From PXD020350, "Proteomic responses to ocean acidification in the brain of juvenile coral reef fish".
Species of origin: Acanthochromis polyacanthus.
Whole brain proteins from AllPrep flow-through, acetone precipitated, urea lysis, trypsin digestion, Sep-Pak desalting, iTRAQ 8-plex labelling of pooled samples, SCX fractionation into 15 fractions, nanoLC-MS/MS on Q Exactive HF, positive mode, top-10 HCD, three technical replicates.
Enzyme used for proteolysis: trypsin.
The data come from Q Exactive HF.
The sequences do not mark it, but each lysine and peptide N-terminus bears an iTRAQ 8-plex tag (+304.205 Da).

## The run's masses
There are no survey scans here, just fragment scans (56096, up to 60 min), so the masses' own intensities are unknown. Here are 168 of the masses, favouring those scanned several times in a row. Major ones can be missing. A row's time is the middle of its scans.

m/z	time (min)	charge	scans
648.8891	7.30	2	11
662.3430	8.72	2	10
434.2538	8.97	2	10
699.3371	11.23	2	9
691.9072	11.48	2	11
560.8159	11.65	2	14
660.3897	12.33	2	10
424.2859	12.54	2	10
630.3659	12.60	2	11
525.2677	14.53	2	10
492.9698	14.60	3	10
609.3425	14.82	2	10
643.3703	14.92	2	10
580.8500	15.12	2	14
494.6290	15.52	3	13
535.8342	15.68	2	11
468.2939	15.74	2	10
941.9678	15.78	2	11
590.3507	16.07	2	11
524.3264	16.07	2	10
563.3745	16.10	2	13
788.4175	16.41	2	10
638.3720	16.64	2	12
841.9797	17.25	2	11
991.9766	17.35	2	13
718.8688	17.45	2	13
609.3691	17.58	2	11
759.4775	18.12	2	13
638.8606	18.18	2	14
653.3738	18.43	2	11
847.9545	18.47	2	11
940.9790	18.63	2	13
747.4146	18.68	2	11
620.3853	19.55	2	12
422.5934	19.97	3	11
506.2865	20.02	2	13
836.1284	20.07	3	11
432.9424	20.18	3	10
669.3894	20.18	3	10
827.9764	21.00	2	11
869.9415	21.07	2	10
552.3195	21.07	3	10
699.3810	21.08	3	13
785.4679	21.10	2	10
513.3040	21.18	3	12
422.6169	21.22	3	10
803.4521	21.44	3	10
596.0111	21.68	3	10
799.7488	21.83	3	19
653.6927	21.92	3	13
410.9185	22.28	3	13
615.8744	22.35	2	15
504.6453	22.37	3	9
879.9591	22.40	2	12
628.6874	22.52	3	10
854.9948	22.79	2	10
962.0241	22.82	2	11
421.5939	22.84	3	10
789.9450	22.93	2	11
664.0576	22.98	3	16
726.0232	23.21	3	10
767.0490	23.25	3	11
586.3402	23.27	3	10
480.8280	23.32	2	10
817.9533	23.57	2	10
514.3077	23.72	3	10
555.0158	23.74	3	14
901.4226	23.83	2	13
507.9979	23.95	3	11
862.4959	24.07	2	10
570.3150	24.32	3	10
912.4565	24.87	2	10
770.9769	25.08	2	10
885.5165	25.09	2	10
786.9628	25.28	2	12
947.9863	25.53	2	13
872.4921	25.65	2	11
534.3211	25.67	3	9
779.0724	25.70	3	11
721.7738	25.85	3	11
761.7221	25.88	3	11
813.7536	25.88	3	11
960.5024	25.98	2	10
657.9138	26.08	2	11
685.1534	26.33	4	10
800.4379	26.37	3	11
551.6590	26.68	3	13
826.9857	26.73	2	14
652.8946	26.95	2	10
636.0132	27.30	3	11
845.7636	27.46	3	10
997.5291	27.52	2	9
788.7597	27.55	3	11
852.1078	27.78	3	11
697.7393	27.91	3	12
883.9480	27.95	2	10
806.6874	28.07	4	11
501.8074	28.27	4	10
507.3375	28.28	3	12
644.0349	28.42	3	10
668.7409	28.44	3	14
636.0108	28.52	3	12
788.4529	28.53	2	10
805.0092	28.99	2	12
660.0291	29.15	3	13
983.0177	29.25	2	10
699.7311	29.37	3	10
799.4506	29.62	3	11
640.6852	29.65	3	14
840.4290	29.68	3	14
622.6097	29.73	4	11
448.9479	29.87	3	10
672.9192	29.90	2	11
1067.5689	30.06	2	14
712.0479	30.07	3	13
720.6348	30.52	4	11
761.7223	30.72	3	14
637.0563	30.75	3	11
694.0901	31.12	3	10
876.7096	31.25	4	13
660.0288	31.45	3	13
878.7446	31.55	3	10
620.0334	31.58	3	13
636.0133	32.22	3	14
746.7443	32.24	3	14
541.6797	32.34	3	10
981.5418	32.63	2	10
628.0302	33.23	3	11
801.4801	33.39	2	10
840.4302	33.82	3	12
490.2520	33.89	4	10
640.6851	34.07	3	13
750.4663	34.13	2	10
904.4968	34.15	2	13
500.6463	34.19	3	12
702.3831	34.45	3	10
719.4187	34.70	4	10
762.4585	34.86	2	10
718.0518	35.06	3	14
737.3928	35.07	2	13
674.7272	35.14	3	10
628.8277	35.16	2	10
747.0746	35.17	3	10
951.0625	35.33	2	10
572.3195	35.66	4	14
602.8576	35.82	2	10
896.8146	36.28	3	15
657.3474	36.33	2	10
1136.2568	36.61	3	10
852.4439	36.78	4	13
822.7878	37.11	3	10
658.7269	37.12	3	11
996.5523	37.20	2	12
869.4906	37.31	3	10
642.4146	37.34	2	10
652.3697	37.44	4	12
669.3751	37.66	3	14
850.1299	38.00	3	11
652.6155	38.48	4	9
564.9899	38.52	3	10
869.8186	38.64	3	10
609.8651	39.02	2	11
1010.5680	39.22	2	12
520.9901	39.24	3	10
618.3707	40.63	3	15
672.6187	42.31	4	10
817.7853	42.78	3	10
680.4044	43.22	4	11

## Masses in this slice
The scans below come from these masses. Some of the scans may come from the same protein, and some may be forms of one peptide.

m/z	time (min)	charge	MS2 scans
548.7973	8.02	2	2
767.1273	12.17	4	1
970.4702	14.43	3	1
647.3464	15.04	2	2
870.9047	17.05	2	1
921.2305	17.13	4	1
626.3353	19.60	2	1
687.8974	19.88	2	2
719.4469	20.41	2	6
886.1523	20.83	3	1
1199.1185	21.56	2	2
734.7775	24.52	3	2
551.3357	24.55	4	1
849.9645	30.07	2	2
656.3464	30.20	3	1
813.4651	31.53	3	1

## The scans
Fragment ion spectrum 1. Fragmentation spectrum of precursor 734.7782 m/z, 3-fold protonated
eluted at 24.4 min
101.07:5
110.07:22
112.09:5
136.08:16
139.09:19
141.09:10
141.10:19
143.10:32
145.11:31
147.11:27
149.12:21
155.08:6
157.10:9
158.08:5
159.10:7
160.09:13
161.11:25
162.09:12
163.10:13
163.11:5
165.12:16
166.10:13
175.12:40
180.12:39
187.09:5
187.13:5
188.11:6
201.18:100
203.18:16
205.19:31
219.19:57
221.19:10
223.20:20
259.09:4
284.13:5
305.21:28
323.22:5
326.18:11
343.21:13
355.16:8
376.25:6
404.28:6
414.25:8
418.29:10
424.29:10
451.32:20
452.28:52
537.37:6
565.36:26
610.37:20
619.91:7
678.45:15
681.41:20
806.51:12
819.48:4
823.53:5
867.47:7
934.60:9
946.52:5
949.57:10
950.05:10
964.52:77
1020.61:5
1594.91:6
Peak annotations: y1 +R at 175.12; y3 +PA at 343.21; y4 +A at 414.25; y6 +PV at 610.37; y7 +A at 681.41; y9 +GE at 867.47; y10 +P at 964.52; y14(2+) at 819.48; b1 +F at 452.28; b2 +I at 565.36; b3 +L at 678.45; b5 +GA at 806.51; b6(2+) +K at 619.91; y3-17 at 326.18; y10-18 at 946.52; a1 at 424.29; a2 at 537.37; PGE internal at 284.13; PGEA internal at 355.16; imm(R-17) at 112.09; tag ion at 305.21
Best match: FILGAKPGEAPVAPAR
Estimated probability: 99%
Alternatives: n/a
Protein: Transporter (A0A3Q1GJF6)

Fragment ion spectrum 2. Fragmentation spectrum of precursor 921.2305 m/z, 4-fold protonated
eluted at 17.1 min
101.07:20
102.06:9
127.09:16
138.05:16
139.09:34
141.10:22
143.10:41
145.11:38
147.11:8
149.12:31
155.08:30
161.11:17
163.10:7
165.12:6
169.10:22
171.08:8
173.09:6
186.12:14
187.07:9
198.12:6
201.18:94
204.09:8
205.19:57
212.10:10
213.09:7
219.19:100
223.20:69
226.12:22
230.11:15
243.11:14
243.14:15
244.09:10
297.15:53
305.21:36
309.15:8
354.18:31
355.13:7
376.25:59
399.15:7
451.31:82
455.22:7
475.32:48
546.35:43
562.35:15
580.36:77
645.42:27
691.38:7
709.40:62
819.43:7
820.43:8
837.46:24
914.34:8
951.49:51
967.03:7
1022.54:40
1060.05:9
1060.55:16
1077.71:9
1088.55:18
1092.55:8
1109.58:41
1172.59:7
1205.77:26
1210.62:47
Peak annotations: y1 +K at 451.31; y2 +E at 580.36; y3 +E at 709.40; y4 +Q at 837.46; y5 +N at 951.49; y6 +A at 1022.54; y7 +S at 1109.58; y8 +T at 1210.62; b1 +A at 376.25; b2 +V at 475.32; b3 +A at 546.35; b4 +V at 645.42; b5 +K at 1077.71; b6 +Q at 1205.77; b13(2+) at 967.03; b15(2+) +GE at 1060.05; b16(2+) +G at 1088.55; b18(2+) +PA at 1172.59; y2-18 at 562.35; y3-18 at 691.38; y4-18 at 819.43; y4-17 at 820.43; y7-17 at 1092.55; GP-28 internal at 127.09; PA-28 internal at 141.10; GP internal at 155.08; PA internal at 169.10; EG internal at 187.07; QP-28 internal at 198.12; QT-18 internal at 212.10; QP internal at 226.12; QT internal at 230.11; GDA internal at 244.09; PAQ internal at 297.15; GPAQ internal at 354.18; PEGD internal at 399.15; imm(Q) at 101.07; imm(E) at 102.06; tag ion at 305.21; b15(2+)+i at 1060.55
Best match: AVAVKQPEGDAEEGEGPAQTSANQEEK
Estimated probability: 99%
Alternatives: n/a
Protein: PHD finger protein 24 (A0A3Q1EP88)

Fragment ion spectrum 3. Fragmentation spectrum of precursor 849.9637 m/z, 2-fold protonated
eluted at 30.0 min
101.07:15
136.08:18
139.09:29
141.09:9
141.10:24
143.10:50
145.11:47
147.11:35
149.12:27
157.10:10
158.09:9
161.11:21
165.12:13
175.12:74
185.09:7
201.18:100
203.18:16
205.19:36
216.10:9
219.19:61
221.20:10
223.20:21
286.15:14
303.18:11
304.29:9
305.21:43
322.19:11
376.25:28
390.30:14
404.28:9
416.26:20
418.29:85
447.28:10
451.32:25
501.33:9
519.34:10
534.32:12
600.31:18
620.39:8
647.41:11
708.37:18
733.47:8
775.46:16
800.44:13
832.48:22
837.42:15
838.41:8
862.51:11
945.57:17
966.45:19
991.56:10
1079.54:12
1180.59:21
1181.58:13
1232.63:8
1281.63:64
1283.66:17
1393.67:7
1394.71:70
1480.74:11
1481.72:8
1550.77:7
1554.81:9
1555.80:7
Peak annotations: y1 +R at 175.12; y2 +Q at 303.18; y3 +I at 416.26; y5 +YE at 708.37; y6 +E at 837.42; y7 +E at 966.45; y8 +L at 1079.54; y9 +T at 1180.59; y10 +T at 1281.63; b1 +L at 418.29; b2 +T at 519.34; b3 +T at 620.39; b4 +L at 733.47; b5 +E at 862.51; b6 +E at 991.56; b8 +YE at 1283.66; y1-17 at 158.09; y2-17 at 286.15; b2-18 at 501.33; a1 at 390.30; imm(Q) at 101.07; imm(Y) at 136.08; tag ion at 305.21
Best match: LTTLEEYEIQR
Estimated probability: 99%
Alternatives: n/a
Protein: Spectrin beta chain (A0A3Q1ELG8)

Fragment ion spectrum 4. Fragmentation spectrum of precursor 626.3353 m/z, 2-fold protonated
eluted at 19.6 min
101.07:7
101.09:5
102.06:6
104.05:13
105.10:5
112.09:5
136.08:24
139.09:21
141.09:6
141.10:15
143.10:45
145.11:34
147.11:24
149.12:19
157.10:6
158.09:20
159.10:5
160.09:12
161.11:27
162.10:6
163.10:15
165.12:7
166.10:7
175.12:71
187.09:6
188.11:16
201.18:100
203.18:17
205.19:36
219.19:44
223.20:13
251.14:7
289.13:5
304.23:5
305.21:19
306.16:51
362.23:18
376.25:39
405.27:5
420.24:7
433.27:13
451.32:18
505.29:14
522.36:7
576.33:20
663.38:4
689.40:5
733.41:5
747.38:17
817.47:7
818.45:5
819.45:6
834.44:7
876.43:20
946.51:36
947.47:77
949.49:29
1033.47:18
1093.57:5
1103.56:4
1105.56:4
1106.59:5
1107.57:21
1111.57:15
Peak annotations: y1 +R at 175.12; y2 +M at 306.16; y6 at 747.38; y7 +E at 876.43; b1 +A at 376.25; b2 +E at 505.29; b3 +A at 576.33; b4 +L at 689.40; b5 +Q at 817.47; b6 +E at 946.51; y1-17 at 158.09; y2-17 at 289.13; imm(Q) at 101.07; imm(E) at 102.06; imm(M) at 104.05; imm(R-17) at 112.09; tag ion at 305.21
Best match: AEALQEMR
Estimated probability: 99%
Alternatives: n/a
Protein: PHD finger protein 24 (A0A3Q1EP88)

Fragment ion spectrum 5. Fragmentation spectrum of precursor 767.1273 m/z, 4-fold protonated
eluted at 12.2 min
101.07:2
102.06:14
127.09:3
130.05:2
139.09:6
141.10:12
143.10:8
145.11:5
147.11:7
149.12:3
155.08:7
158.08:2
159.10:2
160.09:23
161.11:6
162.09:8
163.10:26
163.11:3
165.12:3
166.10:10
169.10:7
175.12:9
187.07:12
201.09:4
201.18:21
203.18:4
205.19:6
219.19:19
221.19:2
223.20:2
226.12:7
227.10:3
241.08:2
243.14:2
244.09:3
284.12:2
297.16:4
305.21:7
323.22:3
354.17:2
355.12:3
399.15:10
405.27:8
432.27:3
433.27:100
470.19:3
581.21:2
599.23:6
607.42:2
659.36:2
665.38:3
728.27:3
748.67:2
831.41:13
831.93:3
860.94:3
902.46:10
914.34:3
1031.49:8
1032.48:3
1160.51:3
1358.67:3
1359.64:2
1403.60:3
Peak annotations: y1 +R at 175.12; y2 +K at 607.42; y12(2+) at 831.93; b1 +Q at 433.27; b3 +PE at 659.36; b5 +GD at 831.41; b6 +A at 902.46; b7 +E at 1031.49; b11 at 1403.60; a1 at 405.27; GPA internal at 226.12; GDA internal at 244.09; PEG internal at 284.12; PAQ internal at 297.16; GPAQ internal at 354.17; PEGD internal at 399.15; PEGDA internal at 470.19; PEGDAE internal at 599.23; imm(Q) at 101.07; imm(E) at 102.06; tag ion at 305.21
Best match: QPEGDAEEGEGPAQTSANQEEKR
Estimated probability: 90%
Alternatives: n/a
Protein: PHD finger protein 24 (A0A3Q1EP88)

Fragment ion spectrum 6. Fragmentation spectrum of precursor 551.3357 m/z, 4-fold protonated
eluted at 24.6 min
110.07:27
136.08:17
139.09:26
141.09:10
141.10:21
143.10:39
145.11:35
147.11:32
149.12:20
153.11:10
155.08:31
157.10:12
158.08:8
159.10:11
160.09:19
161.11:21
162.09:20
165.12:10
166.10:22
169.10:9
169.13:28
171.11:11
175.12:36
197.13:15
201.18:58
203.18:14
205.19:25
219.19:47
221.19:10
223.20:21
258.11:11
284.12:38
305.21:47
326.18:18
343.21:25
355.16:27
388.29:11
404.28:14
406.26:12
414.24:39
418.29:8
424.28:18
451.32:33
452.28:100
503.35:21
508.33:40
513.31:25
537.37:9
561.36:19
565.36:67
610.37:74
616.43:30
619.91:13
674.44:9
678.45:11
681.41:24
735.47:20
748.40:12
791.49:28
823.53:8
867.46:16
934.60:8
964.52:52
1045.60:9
Same neutral mass as scan 1, at another charge and at about the same time. Recurring here: scan 1's b6(2+), y1, y3, y4, y6, y7, y9 and y10.
Peak annotations: y1 +R at 175.12; y3 +PA at 343.21; y4 +A at 414.24; y5 +V at 513.31; y6 +P at 610.37; y7 +A at 681.41; y9 +GE at 867.46; y10 +P at 964.52; b1 +F at 452.28; b2 +I at 565.36; b3 +L at 678.45; b4 +G at 735.47; b6(2+) +AK at 619.91; y3-17 at 326.18; a1 at 424.28; a2 at 537.37; GEA internal at 258.11; PGE internal at 284.12; PGEA internal at 355.16; GAK internal at 561.36; tag ion at 305.21
Best match: FILGAKPGEAPVAPAR
Estimated probability: 99%
Alternatives: n/a
Protein: Transporter (A0A3Q1GJF6)

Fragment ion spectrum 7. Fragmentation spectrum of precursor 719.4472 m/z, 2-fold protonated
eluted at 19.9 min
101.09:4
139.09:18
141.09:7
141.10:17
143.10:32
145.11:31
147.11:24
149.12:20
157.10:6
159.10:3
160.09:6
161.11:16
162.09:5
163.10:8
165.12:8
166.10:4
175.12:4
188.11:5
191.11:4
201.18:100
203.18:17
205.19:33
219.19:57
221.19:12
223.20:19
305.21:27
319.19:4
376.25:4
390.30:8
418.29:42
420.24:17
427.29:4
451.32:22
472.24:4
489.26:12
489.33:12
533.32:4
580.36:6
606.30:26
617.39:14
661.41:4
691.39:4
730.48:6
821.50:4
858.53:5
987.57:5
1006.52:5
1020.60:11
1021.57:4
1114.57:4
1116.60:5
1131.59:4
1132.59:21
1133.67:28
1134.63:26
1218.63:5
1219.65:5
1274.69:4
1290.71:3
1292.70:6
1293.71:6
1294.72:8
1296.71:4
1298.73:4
Peak annotations: y1 +K at 451.32; y2 +E at 580.36; y4 +LQ at 821.50; y6 +AQ at 1020.60; b1 +L at 418.29; b2 +A at 489.33; b3 +Q at 617.39; b4 +L at 730.48; b5 +Q at 858.53; b6 +E at 987.57; y3-17 at 691.39; a1 at 390.30; tag ion at 305.21
Best match: LAQLQEK
Estimated probability: 99%
Alternatives: n/a
Protein: Spectrin beta chain (A0A3Q1ELG8)

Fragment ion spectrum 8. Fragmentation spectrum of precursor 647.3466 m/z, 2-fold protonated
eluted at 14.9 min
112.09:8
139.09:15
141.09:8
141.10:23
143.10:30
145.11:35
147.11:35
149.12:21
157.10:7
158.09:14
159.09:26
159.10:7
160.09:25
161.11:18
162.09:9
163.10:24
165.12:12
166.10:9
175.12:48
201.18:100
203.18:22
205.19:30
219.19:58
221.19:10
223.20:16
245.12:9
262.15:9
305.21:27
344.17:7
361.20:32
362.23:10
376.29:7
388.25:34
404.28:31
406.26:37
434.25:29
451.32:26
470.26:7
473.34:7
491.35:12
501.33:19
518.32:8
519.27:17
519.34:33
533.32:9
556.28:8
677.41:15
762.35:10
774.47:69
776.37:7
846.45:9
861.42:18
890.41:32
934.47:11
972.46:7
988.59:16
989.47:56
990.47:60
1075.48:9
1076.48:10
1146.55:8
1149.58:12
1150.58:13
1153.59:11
Peak annotations: y1 +R at 175.12; y2 +S at 262.15; y4 +AW at 519.27; y6 +QE at 776.37; y7 +N at 890.41; b1 +V at 404.28; b2 +N at 518.32; b5 +QEA at 846.45; y1-17 at 158.09; y2-17 at 245.12; a1 at 376.29; imm(R-17) at 112.09; imm(W) at 159.09; tag ion at 305.21
Best match: VNQEAWSR
Estimated probability: 99%
Alternatives: n/a
Protein: PHD finger protein 24 (A0A3Q1EP88)

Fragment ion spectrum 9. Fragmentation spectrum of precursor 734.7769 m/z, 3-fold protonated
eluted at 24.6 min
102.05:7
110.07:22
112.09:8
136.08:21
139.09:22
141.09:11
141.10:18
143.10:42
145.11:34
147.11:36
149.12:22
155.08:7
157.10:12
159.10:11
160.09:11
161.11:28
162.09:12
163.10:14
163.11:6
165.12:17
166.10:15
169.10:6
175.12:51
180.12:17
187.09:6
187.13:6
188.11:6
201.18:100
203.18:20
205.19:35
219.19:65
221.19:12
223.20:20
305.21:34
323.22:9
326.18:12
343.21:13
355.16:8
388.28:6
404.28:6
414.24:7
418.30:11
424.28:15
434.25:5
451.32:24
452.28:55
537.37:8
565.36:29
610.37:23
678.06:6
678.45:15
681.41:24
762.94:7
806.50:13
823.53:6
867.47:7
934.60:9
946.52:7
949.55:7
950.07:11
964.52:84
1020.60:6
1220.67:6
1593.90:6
Same precursor as scan 1 and at about the same time. The peaks in common include scan 1's b5, y1, y3, y4, y6, y7, y9 and y10.
Peak annotations: y1 +R at 175.12; y3 +PA at 343.21; y4 +A at 414.24; y6 +PV at 610.37; y7 +A at 681.41; y9 +GE at 867.47; y10 +P at 964.52; y13(2+) +GAK at 762.94; b1 +F at 452.28; b2 +I at 565.36; b3 +L at 678.45; b5 +GA at 806.50; y3-17 at 326.18; y10-18 at 946.52; a1 at 424.28; a2 at 537.37; PGEA internal at 355.16; imm(E) at 102.05; imm(R-17) at 112.09; tag ion at 305.21
Best match: FILGAKPGEAPVAPAR
Estimated probability: 99%
Alternatives: n/a
Protein: Transporter (A0A3Q1GJF6)

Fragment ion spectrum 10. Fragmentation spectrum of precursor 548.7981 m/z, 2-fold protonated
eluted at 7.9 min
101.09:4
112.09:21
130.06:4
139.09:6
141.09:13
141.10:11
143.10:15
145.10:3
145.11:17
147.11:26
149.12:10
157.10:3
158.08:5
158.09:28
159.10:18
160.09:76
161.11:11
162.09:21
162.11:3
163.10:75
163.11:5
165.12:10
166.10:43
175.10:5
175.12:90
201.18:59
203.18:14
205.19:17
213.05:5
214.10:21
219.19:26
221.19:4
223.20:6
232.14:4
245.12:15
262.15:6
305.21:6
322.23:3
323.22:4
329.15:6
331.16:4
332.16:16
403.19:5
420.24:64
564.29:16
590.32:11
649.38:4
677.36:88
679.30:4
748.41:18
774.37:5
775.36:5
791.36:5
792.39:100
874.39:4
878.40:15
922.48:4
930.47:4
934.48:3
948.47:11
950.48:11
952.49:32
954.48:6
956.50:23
Peak annotations: y1 +R at 175.12; y2 +S at 262.15; y6 at 590.32; y7 +S at 677.36; b1 +D at 420.24; b3 +SG at 564.29; b5 +LA at 748.41; b7 +SS at 922.48; y1-17 at 158.09; y2-17 at 245.12; y3-17 at 332.16; y4-17 at 403.19; imm(R-17) at 112.09
Best match: DSGLASSR
Estimated probability: 98%
Alternatives: n/a
Protein: Spectrin beta chain (A0A3Q1ELG8)

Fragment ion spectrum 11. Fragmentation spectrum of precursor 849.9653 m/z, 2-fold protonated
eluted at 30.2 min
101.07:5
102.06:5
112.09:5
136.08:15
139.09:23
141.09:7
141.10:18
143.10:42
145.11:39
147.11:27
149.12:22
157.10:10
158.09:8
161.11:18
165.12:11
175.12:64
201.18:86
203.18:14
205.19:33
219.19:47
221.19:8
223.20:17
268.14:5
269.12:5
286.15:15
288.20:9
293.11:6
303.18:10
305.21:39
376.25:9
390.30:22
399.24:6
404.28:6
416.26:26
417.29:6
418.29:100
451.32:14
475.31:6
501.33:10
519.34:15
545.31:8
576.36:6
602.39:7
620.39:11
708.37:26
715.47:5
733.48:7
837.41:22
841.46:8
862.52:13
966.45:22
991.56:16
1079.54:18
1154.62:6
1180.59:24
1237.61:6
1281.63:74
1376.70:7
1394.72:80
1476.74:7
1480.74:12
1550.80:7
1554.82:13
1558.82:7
Same precursor as scan 3 and at about the same time. Recurring here: that scan's y2, y3, y5, y6, y7, y8, y9 and y10.
Peak annotations: y1 +R at 175.12; y2 +Q at 303.18; y3 +I at 416.26; y4 +E at 545.31; y5 +Y at 708.37; y6 +E at 837.41; y7 +E at 966.45; y8 +L at 1079.54; y9 +T at 1180.59; y10 +T at 1281.63; b1 +L at 418.29; b2 +T at 519.34; b3 +T at 620.39; b4 +L at 733.48; b5 +E at 862.52; b6 +E at 991.56; b7 +Y at 1154.62; y1-17 at 158.09; y2-17 at 286.15; y3-17 at 399.24; b2-18 at 501.33; b3-18 at 602.39; b4-18 at 715.47; a1 at 390.30; parent-17(2+) at 841.46; EY internal at 293.11; imm(Q) at 101.07; imm(E) at 102.06; imm(R-17) at 112.09; imm(Y) at 136.08; tag ion at 305.21
Best match: LTTLEEYEIQR
Estimated probability: 99%
Alternatives: n/a
Protein: Spectrin beta chain (A0A3Q1ELG8)

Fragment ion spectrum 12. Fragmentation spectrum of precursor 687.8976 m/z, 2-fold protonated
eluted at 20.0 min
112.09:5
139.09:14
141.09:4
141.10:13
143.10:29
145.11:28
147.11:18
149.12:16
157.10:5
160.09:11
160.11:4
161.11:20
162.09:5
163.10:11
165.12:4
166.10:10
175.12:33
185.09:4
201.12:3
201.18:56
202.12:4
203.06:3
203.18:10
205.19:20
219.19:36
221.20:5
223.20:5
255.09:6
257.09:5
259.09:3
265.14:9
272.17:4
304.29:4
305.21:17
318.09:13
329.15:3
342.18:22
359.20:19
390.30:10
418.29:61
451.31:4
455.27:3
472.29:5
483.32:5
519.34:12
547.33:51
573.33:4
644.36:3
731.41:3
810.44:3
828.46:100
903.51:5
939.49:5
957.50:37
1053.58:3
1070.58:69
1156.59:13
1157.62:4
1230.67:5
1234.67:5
Peak annotations: y1 +R at 175.12; y3 +PS at 359.20; y4 +L at 472.29; y5 +T at 573.33; y6 +A at 644.36; y8 +PS at 828.46; y9 +E at 957.50; b1 +L at 418.29; b2 +E at 547.33; b4 +PS at 731.41; b6 +AT at 903.51; y3-17 at 342.18; y4-17 at 455.27; y8-18 at 810.44; y9-18 at 939.49; a1 at 390.30; a2 at 519.34; PS-28 internal at 157.10; PS internal at 185.09; imm(R-17) at 112.09; tag ion at 305.21
Best match: LEPSATLPSR
Estimated probability: 99%
Alternatives: n/a
Protein: Spectrin beta chain (A0A3Q1ELG8)

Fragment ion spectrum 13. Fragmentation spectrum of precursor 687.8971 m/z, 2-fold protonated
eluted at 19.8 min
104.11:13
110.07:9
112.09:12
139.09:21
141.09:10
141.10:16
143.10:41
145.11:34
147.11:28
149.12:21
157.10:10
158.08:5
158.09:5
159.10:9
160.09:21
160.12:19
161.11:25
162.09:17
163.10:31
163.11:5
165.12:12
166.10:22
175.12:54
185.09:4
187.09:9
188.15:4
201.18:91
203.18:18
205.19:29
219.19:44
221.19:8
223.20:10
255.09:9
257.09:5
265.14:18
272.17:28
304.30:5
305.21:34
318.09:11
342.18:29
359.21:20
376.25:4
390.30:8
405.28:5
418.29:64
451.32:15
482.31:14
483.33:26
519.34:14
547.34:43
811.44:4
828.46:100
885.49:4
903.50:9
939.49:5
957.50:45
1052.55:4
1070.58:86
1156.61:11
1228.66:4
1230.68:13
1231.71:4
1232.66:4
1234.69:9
The same precursor as scan 12 and at about the same time. Shared peaks include that scan's b1, b2, b6, y1, y3, y8 and y9.
Peak annotations: y1 +R at 175.12; y3 +PS at 359.21; y8 at 828.46; y9 +E at 957.50; b1 +L at 418.29; b2 +E at 547.34; b6 at 903.50; y1-17 at 158.09; y3-17 at 342.18; y8-17 at 811.44; y9-18 at 939.49; b6-18 at 885.49; a1 at 390.30; a2 at 519.34; imm(R-17) at 112.09; tag ion at 305.21
Best match: LEPSATLPSR
Estimated probability: 99%
Alternatives: n/a
Protein: Spectrin beta chain (A0A3Q1ELG8)

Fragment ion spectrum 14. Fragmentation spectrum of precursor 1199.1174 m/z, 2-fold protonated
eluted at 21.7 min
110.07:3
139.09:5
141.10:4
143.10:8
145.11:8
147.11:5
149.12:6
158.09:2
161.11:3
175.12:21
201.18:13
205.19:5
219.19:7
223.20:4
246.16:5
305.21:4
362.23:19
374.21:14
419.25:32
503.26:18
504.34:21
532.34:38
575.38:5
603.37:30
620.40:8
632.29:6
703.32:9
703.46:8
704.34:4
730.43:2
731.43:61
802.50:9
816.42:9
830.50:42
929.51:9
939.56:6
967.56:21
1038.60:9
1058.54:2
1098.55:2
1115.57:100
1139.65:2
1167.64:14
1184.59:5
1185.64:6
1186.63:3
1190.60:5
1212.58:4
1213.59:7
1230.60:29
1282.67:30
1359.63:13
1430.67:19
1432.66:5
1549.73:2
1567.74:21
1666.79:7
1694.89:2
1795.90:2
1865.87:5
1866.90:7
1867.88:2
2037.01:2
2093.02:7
Peak annotations: -
Best match: unassigned

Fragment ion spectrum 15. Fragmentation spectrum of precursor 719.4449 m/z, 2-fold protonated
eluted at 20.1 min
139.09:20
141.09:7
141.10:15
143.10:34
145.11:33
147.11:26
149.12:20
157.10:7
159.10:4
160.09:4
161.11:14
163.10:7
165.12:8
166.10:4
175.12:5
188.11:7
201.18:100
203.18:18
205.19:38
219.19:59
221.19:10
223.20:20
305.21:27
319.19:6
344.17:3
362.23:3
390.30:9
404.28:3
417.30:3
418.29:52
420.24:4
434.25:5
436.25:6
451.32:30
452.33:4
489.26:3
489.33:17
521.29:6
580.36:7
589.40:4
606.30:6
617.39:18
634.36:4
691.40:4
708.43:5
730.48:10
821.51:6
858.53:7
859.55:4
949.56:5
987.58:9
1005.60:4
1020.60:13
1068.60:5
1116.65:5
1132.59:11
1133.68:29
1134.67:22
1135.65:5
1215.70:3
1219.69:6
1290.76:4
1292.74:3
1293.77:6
The same precursor as scan 7 and at about the same time. The peaks in common include that scan's b3, b4, b5, b6, y1, y2, y4 and y6.
Peak annotations: y1 +K at 451.32; y2 +E at 580.36; y3 +Q at 708.43; y4 +L at 821.51; y5 +Q at 949.56; y6 +A at 1020.60; b1 +L at 418.29; b2 +A at 489.33; b3 +Q at 617.39; b4 +L at 730.48; b5 +Q at 858.53; b6 +E at 987.58; y3-17 at 691.40; a1 at 390.30; a3 at 589.40; tag ion at 305.21
Best match: LAQLQEK
Estimated probability: 99%
Alternatives: n/a
Protein: Spectrin beta chain (A0A3Q1ELG8)

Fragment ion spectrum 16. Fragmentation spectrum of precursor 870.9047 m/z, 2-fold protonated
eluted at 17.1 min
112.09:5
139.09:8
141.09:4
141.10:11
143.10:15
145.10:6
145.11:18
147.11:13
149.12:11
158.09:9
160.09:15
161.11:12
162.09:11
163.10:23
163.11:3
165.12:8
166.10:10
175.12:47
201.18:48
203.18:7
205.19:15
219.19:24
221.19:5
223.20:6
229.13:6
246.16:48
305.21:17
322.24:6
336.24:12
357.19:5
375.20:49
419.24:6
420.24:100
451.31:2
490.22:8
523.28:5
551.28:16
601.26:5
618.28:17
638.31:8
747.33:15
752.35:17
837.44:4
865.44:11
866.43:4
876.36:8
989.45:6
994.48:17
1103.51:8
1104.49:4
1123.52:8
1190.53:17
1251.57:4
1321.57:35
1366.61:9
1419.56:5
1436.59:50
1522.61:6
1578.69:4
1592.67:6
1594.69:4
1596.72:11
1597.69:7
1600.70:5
Peak annotations: y1 +R at 175.12; y2 +A at 246.16; y3 +E at 375.20; y4 +D at 490.22; y5 +Q at 618.28; y6 +E at 747.33; y7 +E at 876.36; y8 +L at 989.45; y9 +N at 1103.51; y10 +S at 1190.53; y11 +M at 1321.57; b1 +D at 420.24; b2 +M at 551.28; b3 +S at 638.31; b4 +N at 752.35; b5 +L at 865.44; b6 +E at 994.48; b7 +E at 1123.52; b8 +Q at 1251.57; b9 +D at 1366.61; y1-17 at 158.09; y2-17 at 229.13; y3-18 at 357.19; y5-17 at 601.26; a2 at 523.28; a5 at 837.44; imm(R-17) at 112.09; tag ion at 305.21
Best match: DMSNLEEQDEAR
Estimated probability: 99%
Alternatives: n/a
Protein: Transporter (A0A3Q1GJF6)

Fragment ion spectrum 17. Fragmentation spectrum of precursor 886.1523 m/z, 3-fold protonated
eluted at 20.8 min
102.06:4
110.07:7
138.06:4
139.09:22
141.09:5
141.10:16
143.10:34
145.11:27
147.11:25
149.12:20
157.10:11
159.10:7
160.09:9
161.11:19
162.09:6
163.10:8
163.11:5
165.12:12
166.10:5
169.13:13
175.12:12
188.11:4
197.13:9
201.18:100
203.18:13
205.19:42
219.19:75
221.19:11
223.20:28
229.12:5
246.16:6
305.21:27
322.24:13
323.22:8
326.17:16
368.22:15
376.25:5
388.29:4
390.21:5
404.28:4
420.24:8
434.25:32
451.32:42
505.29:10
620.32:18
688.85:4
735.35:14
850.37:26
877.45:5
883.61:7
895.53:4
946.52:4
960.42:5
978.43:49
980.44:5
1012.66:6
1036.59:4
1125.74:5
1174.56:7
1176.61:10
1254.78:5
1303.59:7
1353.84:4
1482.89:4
Peak annotations: y1 +K at 451.32; y2 +K at 883.61; y3 +E at 1012.66; y4 +L at 1125.74; y5 +E at 1254.78; y6 +V at 1353.84; y7 +E at 1482.89; b1 +E at 434.25; b2 +A at 505.29; b3 +D at 620.32; b4 +D at 735.35; b5 +D at 850.37; b6 +Q at 978.43; b8 +PV at 1174.56; b9 +E at 1303.59; y10-17(2+) at 895.53; b6-18 at 960.42; PVE internal at 326.17; imm(E) at 102.06; tag ion at 305.21
Best match: EADDDQPVEVELEKK
Estimated probability: 99%
Alternatives: n/a
Protein: PHD finger protein 24 (A0A3Q1EP88)

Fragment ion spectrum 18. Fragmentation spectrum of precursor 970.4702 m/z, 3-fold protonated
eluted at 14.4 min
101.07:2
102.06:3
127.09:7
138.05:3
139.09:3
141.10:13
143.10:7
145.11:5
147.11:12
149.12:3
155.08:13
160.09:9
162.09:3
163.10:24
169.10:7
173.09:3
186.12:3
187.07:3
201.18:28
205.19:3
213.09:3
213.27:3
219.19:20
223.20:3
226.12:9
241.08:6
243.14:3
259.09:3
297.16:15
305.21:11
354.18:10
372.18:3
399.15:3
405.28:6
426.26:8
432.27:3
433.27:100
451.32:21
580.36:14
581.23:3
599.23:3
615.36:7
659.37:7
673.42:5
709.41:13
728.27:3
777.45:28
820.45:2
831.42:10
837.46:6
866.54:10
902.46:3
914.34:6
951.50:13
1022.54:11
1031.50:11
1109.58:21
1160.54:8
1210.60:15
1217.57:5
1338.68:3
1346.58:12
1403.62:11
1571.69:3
Compared with scan 5, this peptide measures about 156.09 Da lighter. Shared peaks include that scan's b1, b3, b5, b6, b7 and b11. Moved by the same mass: that scan's y2 to 451.32 (y1 here).
Peak annotations: y1 +K at 451.32; y2 +E at 580.36; y3 +E at 709.41; y4 +Q at 837.46; y5 +N at 951.50; y6 +A at 1022.54; y7 +S at 1109.58; y8 +T at 1210.60; y9 +Q at 1338.68; b1 +Q at 433.27; b3 +PE at 659.37; b5 +GD at 831.42; b6 +A at 902.46; b7 +E at 1031.50; b8 +E at 1160.54; b9 +G at 1217.57; b10 +E at 1346.58; b11 +G at 1403.62; b13 +PA at 1571.69; y4-17 at 820.45; a1 at 405.28; GP-28 internal at 127.09; PA-28 internal at 141.10; GP internal at 155.08; PA internal at 169.10; EG internal at 187.07; GPA internal at 226.12; EE-18 internal at 241.08; EE internal at 259.09; PAQ internal at 297.16; GPAQ internal at 354.18; PEGD internal at 399.15; PEGDAE internal at 599.23; imm(Q) at 101.07; imm(E) at 102.06; tag ion at 305.21
Best match: QPEGDAEEGEGPAQTSANQEEK
Estimated probability: 99%
Alternatives: n/a
Protein: PHD finger protein 24 (A0A3Q1EP88)

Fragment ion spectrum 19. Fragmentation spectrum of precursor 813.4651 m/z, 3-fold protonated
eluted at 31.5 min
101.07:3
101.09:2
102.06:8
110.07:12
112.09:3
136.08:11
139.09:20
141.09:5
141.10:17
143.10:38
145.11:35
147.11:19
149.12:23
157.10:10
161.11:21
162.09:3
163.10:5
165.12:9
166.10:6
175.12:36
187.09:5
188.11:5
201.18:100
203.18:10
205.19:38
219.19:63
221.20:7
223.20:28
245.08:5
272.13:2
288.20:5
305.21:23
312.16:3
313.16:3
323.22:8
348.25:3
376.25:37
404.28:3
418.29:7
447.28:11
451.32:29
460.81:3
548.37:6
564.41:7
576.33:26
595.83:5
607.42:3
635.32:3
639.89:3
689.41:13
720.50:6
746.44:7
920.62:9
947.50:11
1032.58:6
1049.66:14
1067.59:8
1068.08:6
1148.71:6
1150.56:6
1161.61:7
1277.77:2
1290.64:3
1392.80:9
Peak annotations: y1 +R at 175.12; y2 +K at 607.42; y3 +I at 720.50; y5 +SL at 920.62; y5(2+) at 460.81; y6 +E at 1049.66; y8 +EV at 1277.77; y9 +D at 1392.80; b1 +A at 376.25; b2 +A at 447.28; b3 +E at 576.33; b4 +L at 689.41; b5 +G at 746.44; b7 +SN at 947.50; b9 +VD at 1161.61; b10 +E at 1290.64; a1 at 348.25; imm(E) at 102.06; imm(R-17) at 112.09; tag ion at 305.21
Best match: AAELGSNVDEVESLIKR
Estimated probability: 99%
Alternatives: n/a
Protein: Spectrin beta chain (A0A3Q1ELG8)

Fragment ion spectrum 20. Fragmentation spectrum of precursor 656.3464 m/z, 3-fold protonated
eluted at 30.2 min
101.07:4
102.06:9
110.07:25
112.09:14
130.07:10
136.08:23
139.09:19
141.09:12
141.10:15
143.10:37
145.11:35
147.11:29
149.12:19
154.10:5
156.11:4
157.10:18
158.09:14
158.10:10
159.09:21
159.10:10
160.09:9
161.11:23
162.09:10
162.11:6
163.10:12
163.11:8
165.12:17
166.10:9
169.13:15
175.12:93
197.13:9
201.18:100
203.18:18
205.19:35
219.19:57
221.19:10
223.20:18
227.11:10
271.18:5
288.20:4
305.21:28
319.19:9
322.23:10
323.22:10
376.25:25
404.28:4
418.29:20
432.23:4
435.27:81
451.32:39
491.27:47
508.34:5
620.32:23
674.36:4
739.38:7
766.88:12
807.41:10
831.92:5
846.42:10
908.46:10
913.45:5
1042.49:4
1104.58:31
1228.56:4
Peak annotations: y1 +R at 175.12; y2 +L at 288.20; y3 +F at 435.27; y6 +WAD at 807.41; y7 +T at 908.46; y9 +PV at 1104.58; y11(2+) +SR at 674.36; b1 +A at 376.25; b2 +D at 491.27; b3 +E at 620.32; b5(2+) +SR at 432.23; b11(2+) at 766.88; y1-17 at 158.09; y2-17 at 271.18; b5-17 at 846.42; imm(E) at 102.06; imm(R-17) at 112.09; imm(W) at 159.09
Best match: ADESRPVTWADFLR
Estimated probability: 99%
Alternatives: n/a
Protein: PHD finger protein 24 (A0A3Q1EP88)

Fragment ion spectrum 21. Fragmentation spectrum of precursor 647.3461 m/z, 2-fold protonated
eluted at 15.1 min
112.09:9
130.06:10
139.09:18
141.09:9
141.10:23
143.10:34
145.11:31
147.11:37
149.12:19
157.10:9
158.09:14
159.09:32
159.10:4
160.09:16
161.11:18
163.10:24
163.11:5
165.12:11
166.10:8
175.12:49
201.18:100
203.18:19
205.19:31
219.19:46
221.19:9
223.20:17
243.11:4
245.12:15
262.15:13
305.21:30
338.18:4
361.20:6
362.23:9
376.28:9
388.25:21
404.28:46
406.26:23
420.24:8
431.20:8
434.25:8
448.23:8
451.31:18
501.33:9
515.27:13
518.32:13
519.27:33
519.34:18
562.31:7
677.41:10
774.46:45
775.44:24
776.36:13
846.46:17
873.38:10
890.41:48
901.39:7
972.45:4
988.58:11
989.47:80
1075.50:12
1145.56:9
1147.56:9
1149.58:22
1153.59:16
Same precursor as scan 8 and at about the same time. Recurring here: scan 8's b1, b2, b5, y1, y2, y4, y6 and y7.
Peak annotations: y1 +R at 175.12; y2 +S at 262.15; y3 +W at 448.23; y4 +A at 519.27; y6 +QE at 776.36; y7 +N at 890.41; b1 +V at 404.28; b2 +N at 518.32; b5 +QEA at 846.46; y1-17 at 158.09; y2-17 at 245.12; y3-17 at 431.20; y7-17 at 873.38; a1 at 376.28; imm(R-17) at 112.09; imm(W) at 159.09; tag ion at 305.21
Best match: VNQEAWSR
Estimated probability: 99%
Alternatives: n/a
Protein: PHD finger protein 24 (A0A3Q1EP88)

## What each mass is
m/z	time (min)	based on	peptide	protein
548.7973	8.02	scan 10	DSGLASSR	Spectrin beta chain (A0A3Q1ELG8)
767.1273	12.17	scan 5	QPEGDAEEGEGPAQTSANQEEKR	PHD finger protein 24 (A0A3Q1EP88)
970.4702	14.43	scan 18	QPEGDAEEGEGPAQTSANQEEK	PHD finger protein 24 (A0A3Q1EP88)
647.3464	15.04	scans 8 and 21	VNQEAWSR	PHD finger protein 24 (A0A3Q1EP88)
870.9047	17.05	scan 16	DMSNLEEQDEAR	Transporter (A0A3Q1GJF6)
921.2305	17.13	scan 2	AVAVKQPEGDAEEGEGPAQTSANQEEK	PHD finger protein 24 (A0A3Q1EP88)
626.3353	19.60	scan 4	AEALQEMR	PHD finger protein 24 (A0A3Q1EP88)
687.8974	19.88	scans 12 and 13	LEPSATLPSR	Spectrin beta chain (A0A3Q1ELG8)
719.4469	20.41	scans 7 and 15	LAQLQEK	Spectrin beta chain (A0A3Q1ELG8)
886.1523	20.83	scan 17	EADDDQPVEVELEKK	PHD finger protein 24 (A0A3Q1EP88)
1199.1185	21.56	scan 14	no label	-
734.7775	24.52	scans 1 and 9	FILGAKPGEAPVAPAR	Transporter (A0A3Q1GJF6)
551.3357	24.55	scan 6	FILGAKPGEAPVAPAR	Transporter (A0A3Q1GJF6)
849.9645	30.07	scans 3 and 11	LTTLEEYEIQR	Spectrin beta chain (A0A3Q1ELG8)
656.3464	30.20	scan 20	ADESRPVTWADFLR	PHD finger protein 24 (A0A3Q1EP88)
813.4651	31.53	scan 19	AAELGSNVDEVESLIKR	Spectrin beta chain (A0A3Q1ELG8)

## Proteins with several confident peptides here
- Scans 1, 6, 9 and 16: 2 peptides of Transporter (A0A3Q1GJF6). These scans cover residues 661-688 of its 738 residues.
- Scans 2, 4, 5, 8, 17, 18, 20 and 21: 7 peptides of PHD finger protein 24 (A0A3Q1EP88). These scans cover residues 32-59, 90-97, 126-140, 183-190 and 387-400 of its 422 residues.
- Scans 3, 7, 10, 11, 12, 13, 15 and 19: 5 peptides of Spectrin beta chain (A0A3Q1ELG8). These scans cover residues 1991-1997, 2041-2057, 2078-2088 and 2153-2170 of its 2342 residues.